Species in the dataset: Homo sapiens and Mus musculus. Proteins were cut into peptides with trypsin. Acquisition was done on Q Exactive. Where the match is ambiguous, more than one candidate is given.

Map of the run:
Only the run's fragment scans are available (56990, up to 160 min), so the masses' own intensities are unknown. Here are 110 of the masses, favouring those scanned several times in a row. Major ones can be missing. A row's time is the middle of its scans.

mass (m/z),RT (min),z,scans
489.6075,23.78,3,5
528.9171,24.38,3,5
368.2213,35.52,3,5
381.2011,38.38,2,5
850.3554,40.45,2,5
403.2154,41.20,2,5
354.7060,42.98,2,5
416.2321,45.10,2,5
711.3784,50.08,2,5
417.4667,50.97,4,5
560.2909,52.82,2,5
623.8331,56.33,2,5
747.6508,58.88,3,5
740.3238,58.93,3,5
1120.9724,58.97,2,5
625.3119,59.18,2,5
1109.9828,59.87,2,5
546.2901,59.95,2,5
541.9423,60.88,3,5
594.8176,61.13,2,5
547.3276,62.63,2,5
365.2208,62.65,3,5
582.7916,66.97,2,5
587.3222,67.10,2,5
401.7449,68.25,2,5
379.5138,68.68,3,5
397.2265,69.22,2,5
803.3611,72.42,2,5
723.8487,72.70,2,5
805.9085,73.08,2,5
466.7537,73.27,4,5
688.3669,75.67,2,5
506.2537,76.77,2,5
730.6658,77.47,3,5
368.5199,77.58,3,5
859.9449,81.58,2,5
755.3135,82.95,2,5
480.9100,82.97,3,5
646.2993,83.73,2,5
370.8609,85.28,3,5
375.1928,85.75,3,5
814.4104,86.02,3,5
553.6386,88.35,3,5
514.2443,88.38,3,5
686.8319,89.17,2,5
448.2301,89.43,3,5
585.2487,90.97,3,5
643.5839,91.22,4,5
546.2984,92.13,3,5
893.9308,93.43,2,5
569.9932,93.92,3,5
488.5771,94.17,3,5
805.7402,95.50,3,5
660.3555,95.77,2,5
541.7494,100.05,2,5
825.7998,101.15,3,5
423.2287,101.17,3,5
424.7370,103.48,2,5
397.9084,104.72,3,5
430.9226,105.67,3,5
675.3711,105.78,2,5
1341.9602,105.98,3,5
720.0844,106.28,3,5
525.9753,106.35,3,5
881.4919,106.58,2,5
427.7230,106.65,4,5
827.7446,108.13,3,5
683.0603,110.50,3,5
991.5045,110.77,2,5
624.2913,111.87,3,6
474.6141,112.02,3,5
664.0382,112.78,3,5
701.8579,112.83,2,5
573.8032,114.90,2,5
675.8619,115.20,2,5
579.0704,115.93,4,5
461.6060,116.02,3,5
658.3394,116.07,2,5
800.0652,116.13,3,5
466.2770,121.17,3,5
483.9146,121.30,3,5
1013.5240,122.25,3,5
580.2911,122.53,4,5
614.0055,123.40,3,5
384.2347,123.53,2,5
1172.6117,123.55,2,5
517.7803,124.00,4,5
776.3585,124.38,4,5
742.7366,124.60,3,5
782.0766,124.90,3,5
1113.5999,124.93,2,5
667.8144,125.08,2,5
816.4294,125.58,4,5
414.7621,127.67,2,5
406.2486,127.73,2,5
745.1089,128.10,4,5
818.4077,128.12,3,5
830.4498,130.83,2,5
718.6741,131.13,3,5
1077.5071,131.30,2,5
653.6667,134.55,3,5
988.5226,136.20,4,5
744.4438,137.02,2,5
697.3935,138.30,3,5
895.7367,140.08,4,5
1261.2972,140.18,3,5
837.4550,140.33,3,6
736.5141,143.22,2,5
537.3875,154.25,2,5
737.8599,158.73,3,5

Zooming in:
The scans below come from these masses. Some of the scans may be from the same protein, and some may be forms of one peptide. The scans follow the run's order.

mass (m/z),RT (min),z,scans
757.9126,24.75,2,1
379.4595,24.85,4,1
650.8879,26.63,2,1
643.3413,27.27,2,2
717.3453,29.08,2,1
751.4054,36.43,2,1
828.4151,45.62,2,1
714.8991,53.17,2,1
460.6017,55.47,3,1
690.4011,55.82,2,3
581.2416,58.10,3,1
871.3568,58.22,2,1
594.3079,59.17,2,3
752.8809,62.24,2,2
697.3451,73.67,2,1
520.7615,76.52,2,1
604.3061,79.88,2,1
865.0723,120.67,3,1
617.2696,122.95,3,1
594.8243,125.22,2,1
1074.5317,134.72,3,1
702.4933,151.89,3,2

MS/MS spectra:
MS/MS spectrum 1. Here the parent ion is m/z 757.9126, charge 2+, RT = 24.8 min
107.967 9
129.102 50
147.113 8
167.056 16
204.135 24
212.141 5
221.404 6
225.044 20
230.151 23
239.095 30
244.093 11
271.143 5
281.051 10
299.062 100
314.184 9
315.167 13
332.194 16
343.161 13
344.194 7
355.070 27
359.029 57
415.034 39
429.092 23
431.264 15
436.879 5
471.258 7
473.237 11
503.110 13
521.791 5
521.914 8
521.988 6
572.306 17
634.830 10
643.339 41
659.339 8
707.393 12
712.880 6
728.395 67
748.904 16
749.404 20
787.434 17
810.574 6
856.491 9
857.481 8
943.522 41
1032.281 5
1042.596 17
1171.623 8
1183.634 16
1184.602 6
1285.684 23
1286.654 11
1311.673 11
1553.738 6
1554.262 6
Annotated peaks:
* 147.11 = y1
* 204.14 = y2
* 332.19 = y3
* 431.26 = y4
* 728.40 = y7
* 856.49 = y8
* 943.52 = y9
* 1042.60 = y10
* 1171.62 = y11
* 1285.68 = y12
* 643.34 = y12 2+
* 707.39 = y13 2+
* 230.15 = b2
* 344.19 = b3
* 473.24 = b4
* 572.31 = b5
* 659.34 = b6
* 787.43 = b7
* 1183.63 = b11
* 129.10 = y1-H2O
* 314.18 = y3-H2O
* 315.17 = y3-NH3
* 634.83 = y12-NH3 2+
* 212.14 = b2-H2O
* 748.90 = prec-H2O 2+
* 749.40 = prec-NH3 2+
* 244.09 = int NE
* 343.16 = int NEV
* 471.26 = int KNEV
ID: TKNEVSKPAEVQGK
Confidence: near certain, 99%
Protein: Protein salvador homolog 1 (SAV1, Q9H4B6)

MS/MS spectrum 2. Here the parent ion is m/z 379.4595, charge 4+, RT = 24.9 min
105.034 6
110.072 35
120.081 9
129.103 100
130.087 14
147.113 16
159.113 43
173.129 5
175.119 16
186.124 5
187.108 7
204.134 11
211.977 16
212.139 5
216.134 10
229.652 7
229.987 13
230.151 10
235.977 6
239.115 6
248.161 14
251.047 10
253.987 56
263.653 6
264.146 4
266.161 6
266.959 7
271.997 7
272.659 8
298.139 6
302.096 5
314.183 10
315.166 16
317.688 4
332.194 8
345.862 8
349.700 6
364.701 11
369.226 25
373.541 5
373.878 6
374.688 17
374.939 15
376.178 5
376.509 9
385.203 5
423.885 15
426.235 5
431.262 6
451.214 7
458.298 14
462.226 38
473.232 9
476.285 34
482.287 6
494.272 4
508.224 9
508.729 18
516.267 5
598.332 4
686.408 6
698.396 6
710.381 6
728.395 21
The same neutral mass as scan 1, in a different charge state and at about the same time. Recurring here: scan 1's b2, b4, y1, y2, y3, y4 and y7.
Annotated peaks:
* 147.11 = y1
* 204.13 = y2
* 332.19 = y3
* 431.26 = y4
* 216.13 = y4 2+
* 728.40 = y7
* 364.70 = y7 2+
* 230.15 = b2
* 473.23 = b4
* 129.10 = y1-H2O
* 130.09 = y1-NH3
* 186.12 = y2-H2O
* 187.11 = y2-NH3
* 314.18 = y3-H2O
* 315.17 = y3-NH3
* 710.38 = y7-H2O
* 212.14 = b2-H2O
ID: TKNEVSKPAEVQGK
Confidence: near certain, 99%
Protein: Protein salvador homolog 1 (SAV1, Q9H4B6)

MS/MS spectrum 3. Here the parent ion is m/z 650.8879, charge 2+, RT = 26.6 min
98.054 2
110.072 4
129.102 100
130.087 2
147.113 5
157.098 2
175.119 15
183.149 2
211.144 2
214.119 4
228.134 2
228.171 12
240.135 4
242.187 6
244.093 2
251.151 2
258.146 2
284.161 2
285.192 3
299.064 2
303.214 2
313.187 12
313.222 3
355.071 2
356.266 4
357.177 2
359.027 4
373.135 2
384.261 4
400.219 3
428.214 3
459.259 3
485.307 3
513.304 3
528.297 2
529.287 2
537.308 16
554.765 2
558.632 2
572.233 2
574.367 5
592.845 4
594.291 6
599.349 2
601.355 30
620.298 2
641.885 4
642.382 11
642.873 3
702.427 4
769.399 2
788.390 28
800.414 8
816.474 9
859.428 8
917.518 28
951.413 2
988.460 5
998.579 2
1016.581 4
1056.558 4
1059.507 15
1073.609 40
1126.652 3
Annotated peaks:
* 175.12 = y1
* 303.21 = y2
* 574.37 = y5
* 702.43 = y6
* 816.47 = y7
* 917.52 = y8
* 459.26 = y8 2+
* 1016.58 = y9
* 1073.61 = y10
* 537.31 = y10 2+
* 601.36 = y11 2+
* 228.17 = b2
* 285.19 = b3
* 384.26 = b4
* 485.31 = b5
* 599.35 = b6
* 1126.65 = b11
* 528.30 = y10-H2O 2+
* 592.85 = y11-NH3 2+
* 211.14 = b2-NH3
* 356.27 = a4
* 641.89 = prec-H2O 2+
* 642.38 = prec-NH3 2+
* 129.10 = int GV-CO
* 157.10 = int GV
* 240.14 = int GVT-H2O
* 242.19 = int LK
* 258.15 = int GVT
* 400.22 = int QTGL
ID: VKGVTNQTGLKR
Confidence: near certain, 99%
Protein: Probable U3 small nucleolar RNA-associated protein 11 (UTP11, Q9Y3A2)

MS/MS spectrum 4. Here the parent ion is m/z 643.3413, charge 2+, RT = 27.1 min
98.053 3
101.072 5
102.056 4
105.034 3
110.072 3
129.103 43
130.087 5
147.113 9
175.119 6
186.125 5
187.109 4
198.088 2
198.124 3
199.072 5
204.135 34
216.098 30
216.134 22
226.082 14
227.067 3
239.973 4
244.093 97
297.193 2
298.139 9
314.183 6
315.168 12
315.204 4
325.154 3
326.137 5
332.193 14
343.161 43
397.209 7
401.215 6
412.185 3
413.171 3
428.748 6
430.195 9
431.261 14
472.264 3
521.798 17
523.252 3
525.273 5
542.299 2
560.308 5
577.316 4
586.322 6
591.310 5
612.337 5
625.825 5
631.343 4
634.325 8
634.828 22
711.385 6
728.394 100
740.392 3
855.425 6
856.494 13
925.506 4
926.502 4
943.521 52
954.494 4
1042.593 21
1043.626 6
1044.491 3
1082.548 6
Against scan 2, this peptide measures about 229.14 Da lighter. Shared peaks include scan 2's y1, y2, y3, y4 and y7. Moved by the same mass: scan 2's b4 to 244.09 (b2 here).
Annotated peaks:
* 147.11 = y1
* 204.14 = y2
* 332.19 = y3
* 431.26 = y4
* 560.31 = y5
* 631.34 = y6
* 728.39 = y7
* 856.49 = y8
* 428.75 = y8 2+
* 943.52 = y9
* 472.26 = y9 2+
* 1042.59 = y10
* 521.80 = y10 2+
* 586.32 = y11 2+
* 244.09 = b2
* 343.16 = b3
* 430.20 = b4
* 855.43 = b8
* 954.49 = b9
* 1082.55 = b10
* 129.10 = y1-H2O
* 130.09 = y1-NH3
* 186.13 = y2-H2O
* 187.11 = y2-NH3
* 314.18 = y3-H2O
* 542.30 = y5-H2O
* 925.51 = y9-H2O
* 926.50 = y9-NH3
* 577.32 = y11-H2O 2+
* 226.08 = b2-H2O
* 227.07 = b2-NH3
* 325.15 = b3-H2O
* 326.14 = b3-NH3
* 412.19 = b4-H2O
* 413.17 = b4-NH3
* 216.10 = a2
* 315.17 = a3
* 634.83 = prec-NH3 2+
* 198.12 = int SK-H2O
* 216.13 = int SK
* 297.19 = int KPA
* 298.14 = int PAE
* 315.20 = int VSK
* 397.21 = int PAEV
* 101.07 = Imm-Q
* 102.06 = Imm-E
ID: NEVSKPAEVQGK
Confidence: near certain, 99%
Protein: Protein salvador homolog 1 (SAV1, Q9H4B6)

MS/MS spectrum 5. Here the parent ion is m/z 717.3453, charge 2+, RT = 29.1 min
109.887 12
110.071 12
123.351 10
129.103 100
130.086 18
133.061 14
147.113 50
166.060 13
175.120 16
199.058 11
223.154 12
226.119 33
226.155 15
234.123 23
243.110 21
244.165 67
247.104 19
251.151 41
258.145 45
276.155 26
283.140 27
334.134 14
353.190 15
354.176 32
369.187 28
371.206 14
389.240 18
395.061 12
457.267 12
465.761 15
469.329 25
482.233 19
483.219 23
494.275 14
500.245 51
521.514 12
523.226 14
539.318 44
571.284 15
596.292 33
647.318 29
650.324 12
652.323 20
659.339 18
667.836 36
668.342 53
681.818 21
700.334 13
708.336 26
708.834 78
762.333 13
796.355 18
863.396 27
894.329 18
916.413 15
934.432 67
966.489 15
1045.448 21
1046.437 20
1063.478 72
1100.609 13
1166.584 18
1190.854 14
Annotated peaks:
* 147.11 = y1
* 276.16 = y2
* 389.24 = y3
* 647.32 = y5
* 863.40 = y7
* 934.43 = y8
* 1063.48 = y9
* 596.29 = y10 2+
* 681.82 = y12 2+
* 243.11 = b3
* 371.21 = b4
* 500.25 = b5
* 571.28 = b6
* 916.41 = b9
* 1045.45 = b10
* 523.23 = b10 2+
* 129.10 = y1-H2O
* 130.09 = y1-NH3
* 258.15 = y2-H2O
* 1046.44 = y9-NH3
* 353.19 = b4-H2O
* 354.18 = b4-NH3
* 482.23 = b5-H2O
* 483.22 = b5-NH3
* 708.34 = prec-H2O 2+
* 708.83 = prec-NH3 2+
ID: AGNKEATDEELEK
Confidence: very likely, 90%
Protein: Cullin-4B (CUL4B, Q13620)

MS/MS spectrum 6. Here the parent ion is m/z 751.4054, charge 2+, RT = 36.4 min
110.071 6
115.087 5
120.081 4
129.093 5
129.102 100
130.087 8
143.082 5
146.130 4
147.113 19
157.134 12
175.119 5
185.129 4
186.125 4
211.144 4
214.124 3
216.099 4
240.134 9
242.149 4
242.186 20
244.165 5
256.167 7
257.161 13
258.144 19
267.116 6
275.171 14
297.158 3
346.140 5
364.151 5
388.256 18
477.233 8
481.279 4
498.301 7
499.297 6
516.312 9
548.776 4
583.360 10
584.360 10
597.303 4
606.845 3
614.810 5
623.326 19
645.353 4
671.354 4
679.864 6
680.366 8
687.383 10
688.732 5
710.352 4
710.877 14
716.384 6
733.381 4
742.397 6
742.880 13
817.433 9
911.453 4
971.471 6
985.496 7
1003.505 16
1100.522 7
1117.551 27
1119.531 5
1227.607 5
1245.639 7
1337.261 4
Annotated peaks:
* 147.11 = y1
* 275.17 = y2
* 388.26 = y3
* 516.31 = y4
* 645.35 = y5
* 716.38 = y6
* 817.43 = y7
* 1003.51 = y9
* 1117.55 = y10
* 1245.64 = y11
* 623.33 = y11 2+
* 679.86 = y12 2+
* 143.08 = b2
* 256.17 = b3
* 498.30 = b5
* 985.50 = b10
* 129.10 = y1-H2O
* 130.09 = y1-NH3
* 257.16 = y2-H2O
* 258.14 = y2-NH3
* 499.30 = y4-NH3
* 1100.52 = y10-NH3
* 614.81 = y11-NH3 2+
* 671.35 = y12-NH3 2+
* 481.28 = b5-NH3
* 548.78 = b11-NH3 2+
* 115.09 = a2
* 742.40 = prec-NH3 2+
* 157.13 = int AL-CO
* 185.13 = int AL
* 242.15 = int QL
* 242.19 = int LK
* 680.37 = y12 2+ iso1
ID: AALKNGETAEQLQK picked at isotope +1
Confidence: near certain, 99%
Protein: Protein mono-ADP-ribosyltransferase PARP4 (PARP4, Q9UKK3)

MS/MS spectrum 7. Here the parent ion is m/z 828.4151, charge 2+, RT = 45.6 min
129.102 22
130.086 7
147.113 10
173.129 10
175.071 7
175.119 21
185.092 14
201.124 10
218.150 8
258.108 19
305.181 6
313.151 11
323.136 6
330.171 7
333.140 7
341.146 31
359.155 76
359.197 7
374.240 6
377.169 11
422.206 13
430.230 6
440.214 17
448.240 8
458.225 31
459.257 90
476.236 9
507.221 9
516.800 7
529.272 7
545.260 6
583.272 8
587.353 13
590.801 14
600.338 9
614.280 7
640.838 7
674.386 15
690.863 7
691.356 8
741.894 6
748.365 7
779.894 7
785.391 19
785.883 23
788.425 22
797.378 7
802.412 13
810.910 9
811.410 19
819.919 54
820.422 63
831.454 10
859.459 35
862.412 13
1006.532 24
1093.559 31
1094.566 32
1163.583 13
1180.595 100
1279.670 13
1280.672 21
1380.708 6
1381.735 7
Annotated peaks:
* 147.11 = y1
* 218.15 = y2
* 305.18 = y3
* 459.26 = y5
* 587.35 = y6
* 674.39 = y7
* 788.43 = y8
* 859.46 = y9
* 430.23 = y9 2+
* 1006.53 = y10
* 1093.56 = y11
* 1180.60 = y12
* 590.80 = y12 2+
* 1279.67 = y13
* 1380.71 = y14
* 690.86 = y14 2+
* 175.07 = b2
* 377.17 = b4
* 476.24 = b5
* 797.38 = b8
* 129.10 = y1-H2O
* 130.09 = y1-NH3
* 201.12 = y2-NH3
* 1163.58 = y12-NH3
* 258.11 = b3-H2O
* 359.16 = b4-H2O
* 458.23 = b5-H2O
* 545.26 = b6-H2O
* 448.24 = a5
* 313.15 = int PGSA
* 1094.57 = y11 iso1
ID: SSTTVSSFANSKPGSAK
Confidence: near certain, 99%
Protein: Cullin-4B (CUL4B, Q13620)

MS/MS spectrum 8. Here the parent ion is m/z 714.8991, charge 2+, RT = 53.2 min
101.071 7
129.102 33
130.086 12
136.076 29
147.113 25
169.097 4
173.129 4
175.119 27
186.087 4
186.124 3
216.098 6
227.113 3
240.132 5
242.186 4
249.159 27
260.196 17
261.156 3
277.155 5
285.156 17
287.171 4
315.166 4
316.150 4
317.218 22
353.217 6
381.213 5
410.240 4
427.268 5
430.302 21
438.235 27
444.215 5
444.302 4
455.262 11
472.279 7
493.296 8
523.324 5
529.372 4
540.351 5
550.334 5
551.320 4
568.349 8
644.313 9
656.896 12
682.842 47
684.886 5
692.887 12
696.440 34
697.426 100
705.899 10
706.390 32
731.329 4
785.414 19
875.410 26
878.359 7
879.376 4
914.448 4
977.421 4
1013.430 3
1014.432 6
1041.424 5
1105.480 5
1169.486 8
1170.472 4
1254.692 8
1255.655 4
Annotated peaks:
* 175.12 = y1
* 444.30 = y3
* 493.30 = y8 2+
* 216.10 = b3
* 315.17 = b4
* 444.22 = b5
* 1254.69 = b12
* 287.17 = a4
* 705.90 = prec-H2O 2+
* 706.39 = prec-NH3 2+
ID: TGGVEAVKNELRR
Confidence: very likely, 90%
Protein: Actin nucleation-promoting factor WASL (WASL, O00401)

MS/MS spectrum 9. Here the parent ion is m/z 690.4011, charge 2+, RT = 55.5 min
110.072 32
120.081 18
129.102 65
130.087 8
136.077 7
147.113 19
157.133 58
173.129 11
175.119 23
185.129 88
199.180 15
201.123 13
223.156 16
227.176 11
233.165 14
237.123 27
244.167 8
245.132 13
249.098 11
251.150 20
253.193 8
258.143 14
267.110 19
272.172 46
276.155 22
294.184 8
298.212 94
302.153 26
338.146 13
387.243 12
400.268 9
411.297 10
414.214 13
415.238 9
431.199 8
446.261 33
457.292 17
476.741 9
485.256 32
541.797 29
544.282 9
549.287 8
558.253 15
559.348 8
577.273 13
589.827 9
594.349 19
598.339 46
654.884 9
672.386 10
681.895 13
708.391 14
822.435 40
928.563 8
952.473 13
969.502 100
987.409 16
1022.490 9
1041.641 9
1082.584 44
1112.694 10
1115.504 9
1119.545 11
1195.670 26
Annotated peaks:
* 175.12 = y1
* 272.17 = y2
* 400.27 = y3
* 457.29 = y4
* 594.35 = y5
* 708.39 = y6
* 822.44 = y7
* 969.50 = y8
* 485.26 = y8 2+
* 1082.58 = y9
* 541.80 = y9 2+
* 1195.67 = y10
* 598.34 = y10 2+
* 654.88 = y11 2+
* 185.13 = b2
* 298.21 = b3
* 411.30 = b4
* 952.47 = y8-NH3
* 476.74 = y8-NH3 2+
* 589.83 = y10-NH3 2+
* 157.13 = a2
* 199.18 = int IL-CO
* 227.18 = int IL
* 110.07 = Imm-H
* 120.08 = Imm-F
ID: AILIFNNHGKPR
Confidence: near certain, 99%
Protein: AP-3 complex subunit sigma-1 (AP3S1, Q92572)

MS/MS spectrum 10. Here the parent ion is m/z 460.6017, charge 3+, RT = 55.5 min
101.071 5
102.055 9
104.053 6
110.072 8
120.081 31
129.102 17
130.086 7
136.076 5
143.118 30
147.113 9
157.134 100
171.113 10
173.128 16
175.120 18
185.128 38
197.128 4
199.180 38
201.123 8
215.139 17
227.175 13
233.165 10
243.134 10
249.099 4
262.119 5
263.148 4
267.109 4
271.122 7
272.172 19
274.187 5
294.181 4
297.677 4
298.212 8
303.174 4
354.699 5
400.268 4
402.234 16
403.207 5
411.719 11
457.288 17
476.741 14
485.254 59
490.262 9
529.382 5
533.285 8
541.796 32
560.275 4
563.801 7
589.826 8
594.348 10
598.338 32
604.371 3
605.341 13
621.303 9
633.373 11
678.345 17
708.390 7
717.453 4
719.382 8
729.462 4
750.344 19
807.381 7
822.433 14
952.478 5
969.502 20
The same neutral mass as scan 9, in a different charge state and at about the same time. The peaks in common include scan 9's y4, y5, y6, y7, y8, y8 2+, y9 2+ and y10 2+.
Annotated peaks:
* 175.12 = y1
* 272.17 = y2
* 400.27 = y3
* 457.29 = y4
* 594.35 = y5
* 297.68 = y5 2+
* 708.39 = y6
* 354.70 = y6 2+
* 822.43 = y7
* 411.72 = y7 2+
* 969.50 = y8
* 485.25 = y8 2+
* 541.80 = y9 2+
* 598.34 = y10 2+
* 185.13 = b2
* 298.21 = b3
* 403.21 = y7-NH3 2+
* 952.48 = y8-NH3
* 476.74 = y8-NH3 2+
* 533.29 = y9-NH3 2+
* 589.83 = y10-NH3 2+
* 157.13 = a2
* 199.18 = int IL-CO
* 227.18 = int IL
* 262.12 = int FN
* 110.07 = Imm-H
* 120.08 = Imm-F
ID: AILIFNNHGKPR
Confidence: near certain, 99%
Protein: AP-3 complex subunit sigma-1 (AP3S1, Q92572)

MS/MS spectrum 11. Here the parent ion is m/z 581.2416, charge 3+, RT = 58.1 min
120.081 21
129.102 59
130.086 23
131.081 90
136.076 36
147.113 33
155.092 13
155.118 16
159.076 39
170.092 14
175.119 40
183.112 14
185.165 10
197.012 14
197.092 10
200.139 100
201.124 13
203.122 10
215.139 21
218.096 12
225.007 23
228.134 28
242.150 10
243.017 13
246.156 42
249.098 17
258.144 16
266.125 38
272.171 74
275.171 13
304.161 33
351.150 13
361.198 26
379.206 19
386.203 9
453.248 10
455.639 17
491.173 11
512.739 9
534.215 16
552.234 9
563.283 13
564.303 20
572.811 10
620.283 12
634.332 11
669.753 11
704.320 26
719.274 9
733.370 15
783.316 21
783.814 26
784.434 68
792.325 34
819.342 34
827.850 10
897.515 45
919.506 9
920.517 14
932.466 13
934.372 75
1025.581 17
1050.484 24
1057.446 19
Annotated peaks:
* 147.11 = y1
* 275.17 = y2
* 620.28 = y5
* 733.37 = y6
* 792.33 = y14 2+
* 159.08 = b2
* 129.10 = y1-H2O
* 130.09 = y1-NH3
* 258.14 = y2-NH3
* 386.20 = y3-H2O
* 783.32 = y14-H2O 2+
* 783.81 = y14-NH3 2+
* 131.08 = a2
ID: SAGEEEDGPVLTDEQK plus a calcium ion in place of two protons (+37.947 Da), site not determined
Confidence: toss-up, 40%
Protein: ADP-ribosylation factor-like protein 6-interacting protein 4 (ARL6IP4, Q66PJ3), if the peptide is right

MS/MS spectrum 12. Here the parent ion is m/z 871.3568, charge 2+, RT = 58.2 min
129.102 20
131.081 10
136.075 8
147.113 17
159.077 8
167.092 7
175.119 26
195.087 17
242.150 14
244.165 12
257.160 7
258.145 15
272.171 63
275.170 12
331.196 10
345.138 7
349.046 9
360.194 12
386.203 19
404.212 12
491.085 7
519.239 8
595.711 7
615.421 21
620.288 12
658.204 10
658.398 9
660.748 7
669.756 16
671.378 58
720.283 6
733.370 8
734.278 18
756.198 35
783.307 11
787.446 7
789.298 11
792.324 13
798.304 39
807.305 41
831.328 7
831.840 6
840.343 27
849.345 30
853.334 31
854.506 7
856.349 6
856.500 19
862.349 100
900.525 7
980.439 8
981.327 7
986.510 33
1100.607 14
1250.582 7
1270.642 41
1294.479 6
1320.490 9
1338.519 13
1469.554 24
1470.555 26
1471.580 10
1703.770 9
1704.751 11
Annotated peaks:
* 147.11 = y1
* 275.17 = y2
* 404.21 = y3
* 519.24 = y4
* 620.29 = y5
* 733.37 = y6
* 986.51 = y9
* 792.32 = y14 2+
* 159.08 = b2
* 345.14 = b4
* 756.20 = b7
* 129.10 = y1-H2O
* 257.16 = y2-H2O
* 258.15 = y2-NH3
* 386.20 = y3-H2O
* 783.31 = y14-H2O 2+
* 1320.49 = b13-H2O
* 131.08 = a2
* 862.35 = prec-H2O 2+
ID: SAGEEEDGPVLTDEQK with a calcium ion in place of two protons (+37.947 Da); the site is not settled
Confidence: very likely, 90%
Protein: ADP-ribosylation factor-like protein 6-interacting protein 4 (ARL6IP4, Q66PJ3)

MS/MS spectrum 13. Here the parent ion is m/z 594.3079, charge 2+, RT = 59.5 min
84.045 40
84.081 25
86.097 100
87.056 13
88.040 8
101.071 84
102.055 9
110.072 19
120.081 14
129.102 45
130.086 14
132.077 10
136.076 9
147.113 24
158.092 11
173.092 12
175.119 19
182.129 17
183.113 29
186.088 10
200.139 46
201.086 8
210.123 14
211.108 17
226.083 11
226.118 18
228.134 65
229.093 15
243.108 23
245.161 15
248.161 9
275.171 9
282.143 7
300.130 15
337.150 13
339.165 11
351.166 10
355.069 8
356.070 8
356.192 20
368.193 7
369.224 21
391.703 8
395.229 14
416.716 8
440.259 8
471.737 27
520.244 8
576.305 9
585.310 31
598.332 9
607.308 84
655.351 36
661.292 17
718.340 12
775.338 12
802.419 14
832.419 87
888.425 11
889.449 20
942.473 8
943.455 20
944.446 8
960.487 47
Annotated peaks:
* 175.12 = y1
* 369.22 = y3
* 440.26 = y4
* 598.33 = y6
* 655.35 = y7
* 802.42 = y8
* 889.45 = y9
* 960.49 = y10
* 228.13 = b2
* 158.09 = y1-NH3
* 942.47 = y10-H2O
* 943.46 = y10-NH3
* 471.74 = y10-H2O 2+
* 210.12 = b2-H2O
* 211.11 = b2-NH3
* 282.14 = b3-NH3
* 368.19 = b4-H2O
* 101.07 = a1
* 200.14 = a2
* 585.31 = prec-H2O 2+
* 84.05 = Imm-Q-NH3
* 120.08 = Imm-F
ID: QVASFGSAAPPR
Confidence: very likely, 90%
Protein: Protein mono-ADP-ribosyltransferase PARP4 (PARP4, Q9UKK3)
Further peaks fit a co-eluting peptide: LNQPQPDFTK (2+, m/z 594.31): y1 147.11, y2 248.16, b3 356.19, y3 395.23, y5 607.31, y7 832.42

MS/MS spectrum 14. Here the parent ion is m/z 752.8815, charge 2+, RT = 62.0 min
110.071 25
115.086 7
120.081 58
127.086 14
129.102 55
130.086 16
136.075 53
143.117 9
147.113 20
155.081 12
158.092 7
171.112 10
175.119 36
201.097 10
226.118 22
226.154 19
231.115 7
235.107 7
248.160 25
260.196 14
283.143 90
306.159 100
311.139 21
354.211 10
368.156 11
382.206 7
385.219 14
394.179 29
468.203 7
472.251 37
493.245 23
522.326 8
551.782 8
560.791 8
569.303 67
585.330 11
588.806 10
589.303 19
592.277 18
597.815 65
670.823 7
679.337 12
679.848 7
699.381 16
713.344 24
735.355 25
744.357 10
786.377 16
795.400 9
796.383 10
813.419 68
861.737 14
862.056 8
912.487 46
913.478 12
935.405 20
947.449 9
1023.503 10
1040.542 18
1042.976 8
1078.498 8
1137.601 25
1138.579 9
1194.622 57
Annotated peaks:
* 147.11 = y1
* 248.16 = y2
* 385.22 = y3
* 472.25 = y4
* 585.33 = y5
* 699.38 = y6
* 813.42 = y7
* 912.49 = y8
* 1040.54 = y9
* 1137.60 = y10
* 569.30 = y10 2+
* 1194.62 = y11
* 597.82 = y11 2+
* 311.14 = b2
* 368.16 = b3
* 129.10 = y1-H2O
* 130.09 = y1-NH3
* 560.79 = y10-NH3 2+
* 588.81 = y11-H2O 2+
* 589.30 = y11-NH3 2+
* 670.82 = b12-H2O 2+
* 283.14 = a2
* 127.09 = int GP-CO
* 155.08 = int GP
* 226.12 = int PQ
* 382.21 = int GPQV
* 110.07 = Imm-H
* 120.08 = Imm-F
* 136.08 = Imm-Y
ID: FYGPQVNNISHTK
Confidence: near certain, 99%
Protein: Actin nucleation-promoting factor WASL (WASL, O00401)

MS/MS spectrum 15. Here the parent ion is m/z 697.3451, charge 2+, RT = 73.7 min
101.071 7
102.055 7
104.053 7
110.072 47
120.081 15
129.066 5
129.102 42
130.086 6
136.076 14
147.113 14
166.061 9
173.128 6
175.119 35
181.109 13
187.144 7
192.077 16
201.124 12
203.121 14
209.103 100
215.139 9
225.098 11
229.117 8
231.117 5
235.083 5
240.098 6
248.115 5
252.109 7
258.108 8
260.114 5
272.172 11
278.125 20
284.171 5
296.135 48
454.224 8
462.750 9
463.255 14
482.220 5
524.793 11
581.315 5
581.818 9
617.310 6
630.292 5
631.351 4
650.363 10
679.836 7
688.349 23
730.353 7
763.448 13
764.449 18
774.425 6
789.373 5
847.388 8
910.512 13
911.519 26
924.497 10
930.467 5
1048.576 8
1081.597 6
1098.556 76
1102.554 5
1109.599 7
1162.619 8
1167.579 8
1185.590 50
Annotated peaks:
* 175.12 = y1
* 730.35 = y6
* 930.47 = y8
* 1098.56 = y10
* 1185.59 = y11
* 209.10 = b2
* 296.14 = b3
* 1167.58 = y11-H2O
* 278.13 = b3-H2O
* 181.11 = a2
* 173.13 = int SL-CO
* 201.12 = int SL
* 225.10 = int HS
* 110.07 = Imm-H
* 120.08 = Imm-F
* 136.08 = Imm-Y
ID: AHSPASLSFASYR
Confidence: very likely, 90%
Protein: Protein mono-ADP-ribosyltransferase PARP4 (PARP4, Q9UKK3)
Further peaks fit a co-eluting peptide: MVNHFIAEFKR (2+, m/z 696.37): b2 231.12, b4 482.22, y5 650.36, y6 763.45, y7 910.51

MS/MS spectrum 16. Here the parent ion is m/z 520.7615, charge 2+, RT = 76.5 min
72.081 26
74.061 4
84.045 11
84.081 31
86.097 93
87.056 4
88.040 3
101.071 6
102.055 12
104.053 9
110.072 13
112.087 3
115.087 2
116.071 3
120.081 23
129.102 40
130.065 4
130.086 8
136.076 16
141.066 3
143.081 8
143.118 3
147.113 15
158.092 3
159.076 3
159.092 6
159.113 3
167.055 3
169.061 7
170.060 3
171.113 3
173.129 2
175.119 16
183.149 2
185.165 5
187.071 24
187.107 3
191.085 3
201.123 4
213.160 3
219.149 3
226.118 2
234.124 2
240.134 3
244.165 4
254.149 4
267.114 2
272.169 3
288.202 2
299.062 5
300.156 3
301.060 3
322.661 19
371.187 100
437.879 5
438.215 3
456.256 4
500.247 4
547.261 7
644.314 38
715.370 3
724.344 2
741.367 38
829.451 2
Annotated peaks:
* 175.12 = y1
* 547.26 = y4
* 644.31 = y5
* 322.66 = y5 2+
* 741.37 = y6
* 371.19 = y6 2+
* 187.07 = b2
* 300.16 = b3
* 158.09 = y1-NH3
* 724.34 = y6-NH3
* 169.06 = b2-H2O
* 102.06 = a1
* 159.08 = a2
* 143.12 = int GL-CO
* 171.11 = int GL
* 438.22 = int PPGW
* 84.05 = Imm-E-H2O
* 86.10 = Imm-L/I
* 112.09 = Imm-R-NH3
* 159.09 = Imm-W
ID: EGLPPGWER
Confidence: near certain, 99%
Protein: Protein salvador homolog 1 (SAV1, Q9H4B6)

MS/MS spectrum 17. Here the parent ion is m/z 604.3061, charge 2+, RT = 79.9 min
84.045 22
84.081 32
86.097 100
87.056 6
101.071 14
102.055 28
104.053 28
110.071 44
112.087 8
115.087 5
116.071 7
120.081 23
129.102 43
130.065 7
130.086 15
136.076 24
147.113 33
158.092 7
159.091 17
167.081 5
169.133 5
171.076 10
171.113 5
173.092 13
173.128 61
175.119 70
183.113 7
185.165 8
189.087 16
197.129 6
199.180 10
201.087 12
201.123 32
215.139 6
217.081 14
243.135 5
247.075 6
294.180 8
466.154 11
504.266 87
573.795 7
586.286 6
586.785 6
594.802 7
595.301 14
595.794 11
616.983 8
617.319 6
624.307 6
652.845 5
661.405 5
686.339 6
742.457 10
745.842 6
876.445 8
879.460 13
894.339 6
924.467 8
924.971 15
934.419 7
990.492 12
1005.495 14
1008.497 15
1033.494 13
Annotated peaks:
* 175.12 = y1
* 742.46 = y7
* 879.46 = y8
* 504.27 = y10 2+
* 201.09 = b2
* 466.15 = b5
* 934.42 = b10
* 1033.49 = b11
* 158.09 = y1-NH3
* 990.49 = y10-NH3
* 173.09 = a2
* 1005.50 = a11
* 595.30 = prec-H2O 2+
* 595.79 = prec-NH3 2+
* 84.05 = Imm-E-H2O
* 86.10 = Imm-L/I
* 87.06 = Imm-N
* 102.06 = Imm-E
* 112.09 = Imm-R-NH3
ID: AEAGDNLGALVR and a sodium ion in place of a proton (+21.982 Da), position not fixed by the fragments
Confidence: long shot, 30%
Protein: Elongation factor Tu, mitochondrial (TUFM, P49411), if the peptide is right

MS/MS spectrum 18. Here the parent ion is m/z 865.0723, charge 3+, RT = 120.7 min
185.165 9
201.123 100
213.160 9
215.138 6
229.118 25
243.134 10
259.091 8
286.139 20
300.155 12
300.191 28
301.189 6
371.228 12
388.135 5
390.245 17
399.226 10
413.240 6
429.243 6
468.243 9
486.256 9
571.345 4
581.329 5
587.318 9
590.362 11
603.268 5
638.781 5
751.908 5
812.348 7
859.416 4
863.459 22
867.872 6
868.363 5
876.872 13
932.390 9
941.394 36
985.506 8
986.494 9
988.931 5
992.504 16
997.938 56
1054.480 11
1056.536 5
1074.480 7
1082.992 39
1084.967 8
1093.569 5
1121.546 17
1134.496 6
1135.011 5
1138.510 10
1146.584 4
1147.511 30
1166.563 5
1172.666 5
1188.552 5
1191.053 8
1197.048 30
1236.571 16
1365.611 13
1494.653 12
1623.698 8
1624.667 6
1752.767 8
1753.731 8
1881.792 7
Annotated peaks:
* 390.25 = y3
* 590.36 = y5
* 863.46 = y8
* 992.50 = y9
* 1121.55 = y10
* 1236.57 = y11
* 1365.61 = y12
* 1494.65 = y13
* 1623.70 = y14
* 812.35 = y14 2+
* 876.87 = y15 2+
* 1881.79 = y16
* 941.39 = y16 2+
* 997.94 = y17 2+
* 1054.48 = y18 2+
* 1082.99 = y19 2+
* 1147.51 = y20 2+
* 1197.05 = y21 2+
* 201.12 = b2
* 300.19 = b3
* 486.26 = b5
* 867.87 = y15-H2O 2+
* 868.36 = y15-NH3 2+
* 932.39 = y16-H2O 2+
* 988.93 = y17-H2O 2+
* 1074.48 = y19-NH3 2+
* 1138.51 = y20-H2O 2+
* 468.24 = b5-H2O
* 581.33 = b6-H2O
* 185.17 = int IV-CO
* 213.16 = int IV
* 215.14 = int IE-CO
* 229.12 = int VE
* 243.13 = int IE
* 259.09 = int EE
* 286.14 = int VEG
* 300.16 = int EGI
* 388.14 = int EEE
* 399.23 = int IVEG
* 413.24 = int EGII
ID: SIVEGIIEEEEEDEEGSESISKR
Confidence: near certain, 99%
Protein: Protein phosphatase methylesterase 1 (PPME1, Q9Y570)

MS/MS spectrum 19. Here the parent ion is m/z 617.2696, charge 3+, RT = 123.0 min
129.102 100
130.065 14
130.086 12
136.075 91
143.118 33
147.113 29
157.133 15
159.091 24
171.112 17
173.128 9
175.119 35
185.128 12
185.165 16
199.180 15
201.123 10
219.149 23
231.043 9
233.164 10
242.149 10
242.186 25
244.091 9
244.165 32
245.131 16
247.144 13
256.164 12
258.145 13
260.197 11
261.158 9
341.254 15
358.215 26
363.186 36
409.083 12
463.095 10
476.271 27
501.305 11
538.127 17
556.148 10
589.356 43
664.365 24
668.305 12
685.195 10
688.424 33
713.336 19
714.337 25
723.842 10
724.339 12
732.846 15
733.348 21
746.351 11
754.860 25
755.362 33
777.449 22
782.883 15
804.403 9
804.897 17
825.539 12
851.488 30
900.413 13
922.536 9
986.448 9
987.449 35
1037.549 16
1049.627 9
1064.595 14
Annotated peaks: no assignments
ID: no reliable match
A peptide near this m/z would explain some peaks: GLSSLLYGSIPK (2+, m/z 617.85): y1 147.11, b2 171.11, y2 244.17, b3 258.15, y5 501.31, y6 664.37, y7 777.45, y10 1064.60

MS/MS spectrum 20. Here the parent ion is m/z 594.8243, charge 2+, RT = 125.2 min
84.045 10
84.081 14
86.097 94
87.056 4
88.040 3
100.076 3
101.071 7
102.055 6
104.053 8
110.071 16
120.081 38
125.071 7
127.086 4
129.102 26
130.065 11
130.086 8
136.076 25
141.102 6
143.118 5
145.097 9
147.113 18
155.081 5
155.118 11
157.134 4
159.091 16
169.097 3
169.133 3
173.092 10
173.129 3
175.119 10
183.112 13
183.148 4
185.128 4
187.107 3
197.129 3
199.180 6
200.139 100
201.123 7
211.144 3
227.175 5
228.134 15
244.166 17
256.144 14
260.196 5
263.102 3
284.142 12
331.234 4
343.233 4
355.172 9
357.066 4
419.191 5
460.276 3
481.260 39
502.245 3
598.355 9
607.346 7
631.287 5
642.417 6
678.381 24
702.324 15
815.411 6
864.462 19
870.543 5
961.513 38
Annotated peaks:
* 147.11 = y1
* 260.20 = y2
* 331.23 = y3
* 460.28 = y4
* 607.35 = y5
* 678.38 = y6
* 864.46 = y7
* 961.51 = y8
* 481.26 = y8 2+
* 228.13 = b2
* 129.10 = y1-H2O
* 130.09 = y1-NH3
* 87.06 = a1
* 200.14 = a2
* 157.13 = int AI-CO
* 183.15 = int IP-CO
* 185.13 = int AI
* 211.14 = int IP
* 256.14 = int PW-CO
* 284.14 = int PW
* 419.19 = int AFEA
* 502.25 = int PWAF
* 631.29 = int PWAFE
* 702.32 = int PWAFEA
* 84.05 = Imm-E-H2O
* 84.08 = Imm-K-NH3
* 86.10 = Imm-L/I
* 102.06 = Imm-E
* 120.08 = Imm-F
* 159.09 = Imm-W
ID: NIPWAFEAIK
Confidence: near certain, 99%
Protein: Protein mono-ADP-ribosyltransferase PARP4 (PARP4, Q9UKK3)

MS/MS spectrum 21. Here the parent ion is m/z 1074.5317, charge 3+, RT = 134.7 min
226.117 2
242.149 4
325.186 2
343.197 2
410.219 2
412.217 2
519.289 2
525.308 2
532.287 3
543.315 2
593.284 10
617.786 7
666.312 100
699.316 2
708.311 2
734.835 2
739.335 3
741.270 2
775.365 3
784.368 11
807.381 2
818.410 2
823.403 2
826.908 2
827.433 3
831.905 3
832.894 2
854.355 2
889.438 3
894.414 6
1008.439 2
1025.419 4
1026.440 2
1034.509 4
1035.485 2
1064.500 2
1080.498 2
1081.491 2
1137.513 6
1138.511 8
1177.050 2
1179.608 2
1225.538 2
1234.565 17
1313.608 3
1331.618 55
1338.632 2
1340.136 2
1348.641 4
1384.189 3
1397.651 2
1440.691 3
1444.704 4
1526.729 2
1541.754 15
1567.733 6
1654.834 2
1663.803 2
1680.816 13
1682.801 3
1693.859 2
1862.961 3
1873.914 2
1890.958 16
Annotated peaks:
* 593.28 = y4
* 708.31 = y5
* 807.38 = y6
* 894.41 = y7
* 1080.50 = y8
* 1137.51 = y9
* 1234.57 = y10
* 617.79 = y10 2+
* 1331.62 = y11
* 666.31 = y11 2+
* 1444.70 = y12
* 1541.75 = y13
* 1654.83 = y14
* 1340.14 = y24 2+
* 242.15 = b3
* 343.20 = b4
* 543.32 = b6
* 1179.61 = b12
* 1567.73 = b16
* 784.37 = b16 2+
* 1680.82 = b17
* 889.44 = b18 2+
* 1890.96 = b19
* 1313.61 = y11-H2O
* 325.19 = b4-H2O
* 412.22 = b5-H2O
* 525.31 = b6-H2O
* 775.37 = b16-H2O 2+
* 1663.80 = b17-NH3
* 831.91 = b17-H2O 2+
* 1873.91 = b19-NH3
* 1862.96 = a19
* 1138.51 = y9 iso1
ID: VAATSLGNLTNHGSEDLPLPPGWSVDWTMR
Confidence: near certain, 99%
Protein: Protein salvador homolog 1 (SAV1, Q9H4B6)

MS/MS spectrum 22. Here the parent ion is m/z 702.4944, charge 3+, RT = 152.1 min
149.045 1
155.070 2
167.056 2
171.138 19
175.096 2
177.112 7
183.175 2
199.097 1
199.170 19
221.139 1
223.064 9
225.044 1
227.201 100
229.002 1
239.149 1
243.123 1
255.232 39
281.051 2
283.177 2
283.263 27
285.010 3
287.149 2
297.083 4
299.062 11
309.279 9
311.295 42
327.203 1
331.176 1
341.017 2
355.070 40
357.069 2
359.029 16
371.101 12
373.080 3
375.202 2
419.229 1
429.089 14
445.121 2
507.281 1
Annotated peaks: no assignments
ID: unassigned

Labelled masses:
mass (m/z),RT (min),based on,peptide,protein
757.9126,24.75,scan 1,TKNEVSKPAEVQGK,SAV1
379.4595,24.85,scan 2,TKNEVSKPAEVQGK,SAV1
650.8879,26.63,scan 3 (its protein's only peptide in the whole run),VKGVTNQTGLKR,UTP11 (rests on one peptide)
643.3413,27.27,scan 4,NEVSKPAEVQGK,SAV1
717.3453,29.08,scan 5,AGNKEATDEELEK,CUL4B
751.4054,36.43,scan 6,AALKNGETAEQLQK picked at isotope +1,PARP4
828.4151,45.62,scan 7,SSTTVSSFANSKPGSAK,CUL4B
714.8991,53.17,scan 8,TGGVEAVKNELRR,WASL
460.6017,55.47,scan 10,AILIFNNHGKPR,AP3S1
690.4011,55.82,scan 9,AILIFNNHGKPR,AP3S1
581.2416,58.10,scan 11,"SAGEEEDGPVLTDEQK and a calcium ion in place of two protons (+37.947 Da), position not fixed by the fragments (only a guess)","ARL6IP4, if the peptide is right"
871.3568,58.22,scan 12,SAGEEEDGPVLTDEQK with a calcium ion in place of two protons (+37.947 Da) (unlocalised),ARL6IP4
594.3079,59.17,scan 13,QVASFGSAAPPR,PARP4
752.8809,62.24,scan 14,FYGPQVNNISHTK,WASL
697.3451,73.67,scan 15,AHSPASLSFASYR,PARP4
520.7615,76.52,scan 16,EGLPPGWER,SAV1
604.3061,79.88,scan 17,AEAGDNLGALVR + a sodium ion in place of a proton (+21.982 Da) (site open) (only a guess),"TUFM, if the peptide is right"
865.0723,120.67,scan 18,SIVEGIIEEEEEDEEGSESISKR,PPME1
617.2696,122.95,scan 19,unknown,-
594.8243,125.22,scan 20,NIPWAFEAIK,PARP4
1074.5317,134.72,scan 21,VAATSLGNLTNHGSEDLPLPPGWSVDWTMR,SAV1
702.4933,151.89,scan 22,unknown,-

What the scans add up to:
- Scans 1, 2, 4, 16 and 21: 4 peptides of Protein salvador homolog 1 (SAV1, Q9H4B6). These scans cover residues 7-20, 183-212 and 234-242 of its 383 residues.
- Scans 5 and 7: 2 peptides of Cullin-4B (CUL4B, Q13620). These scans cover residues 179-195 and 573-585 of its 913 residues.
- Scans 6, 13, 15 and 20: 4 peptides of Protein mono-ADP-ribosyltransferase PARP4 (PARP4, Q9UKK3). These scans cover residues 306-319, 1333-1357 and 1661-1670 of its 1724 residues.
- Scans 8 and 14: 2 peptides of Actin nucleation-promoting factor WASL (WASL, O00401). These scans cover residues 174-186 and 262-274 of its 505 residues.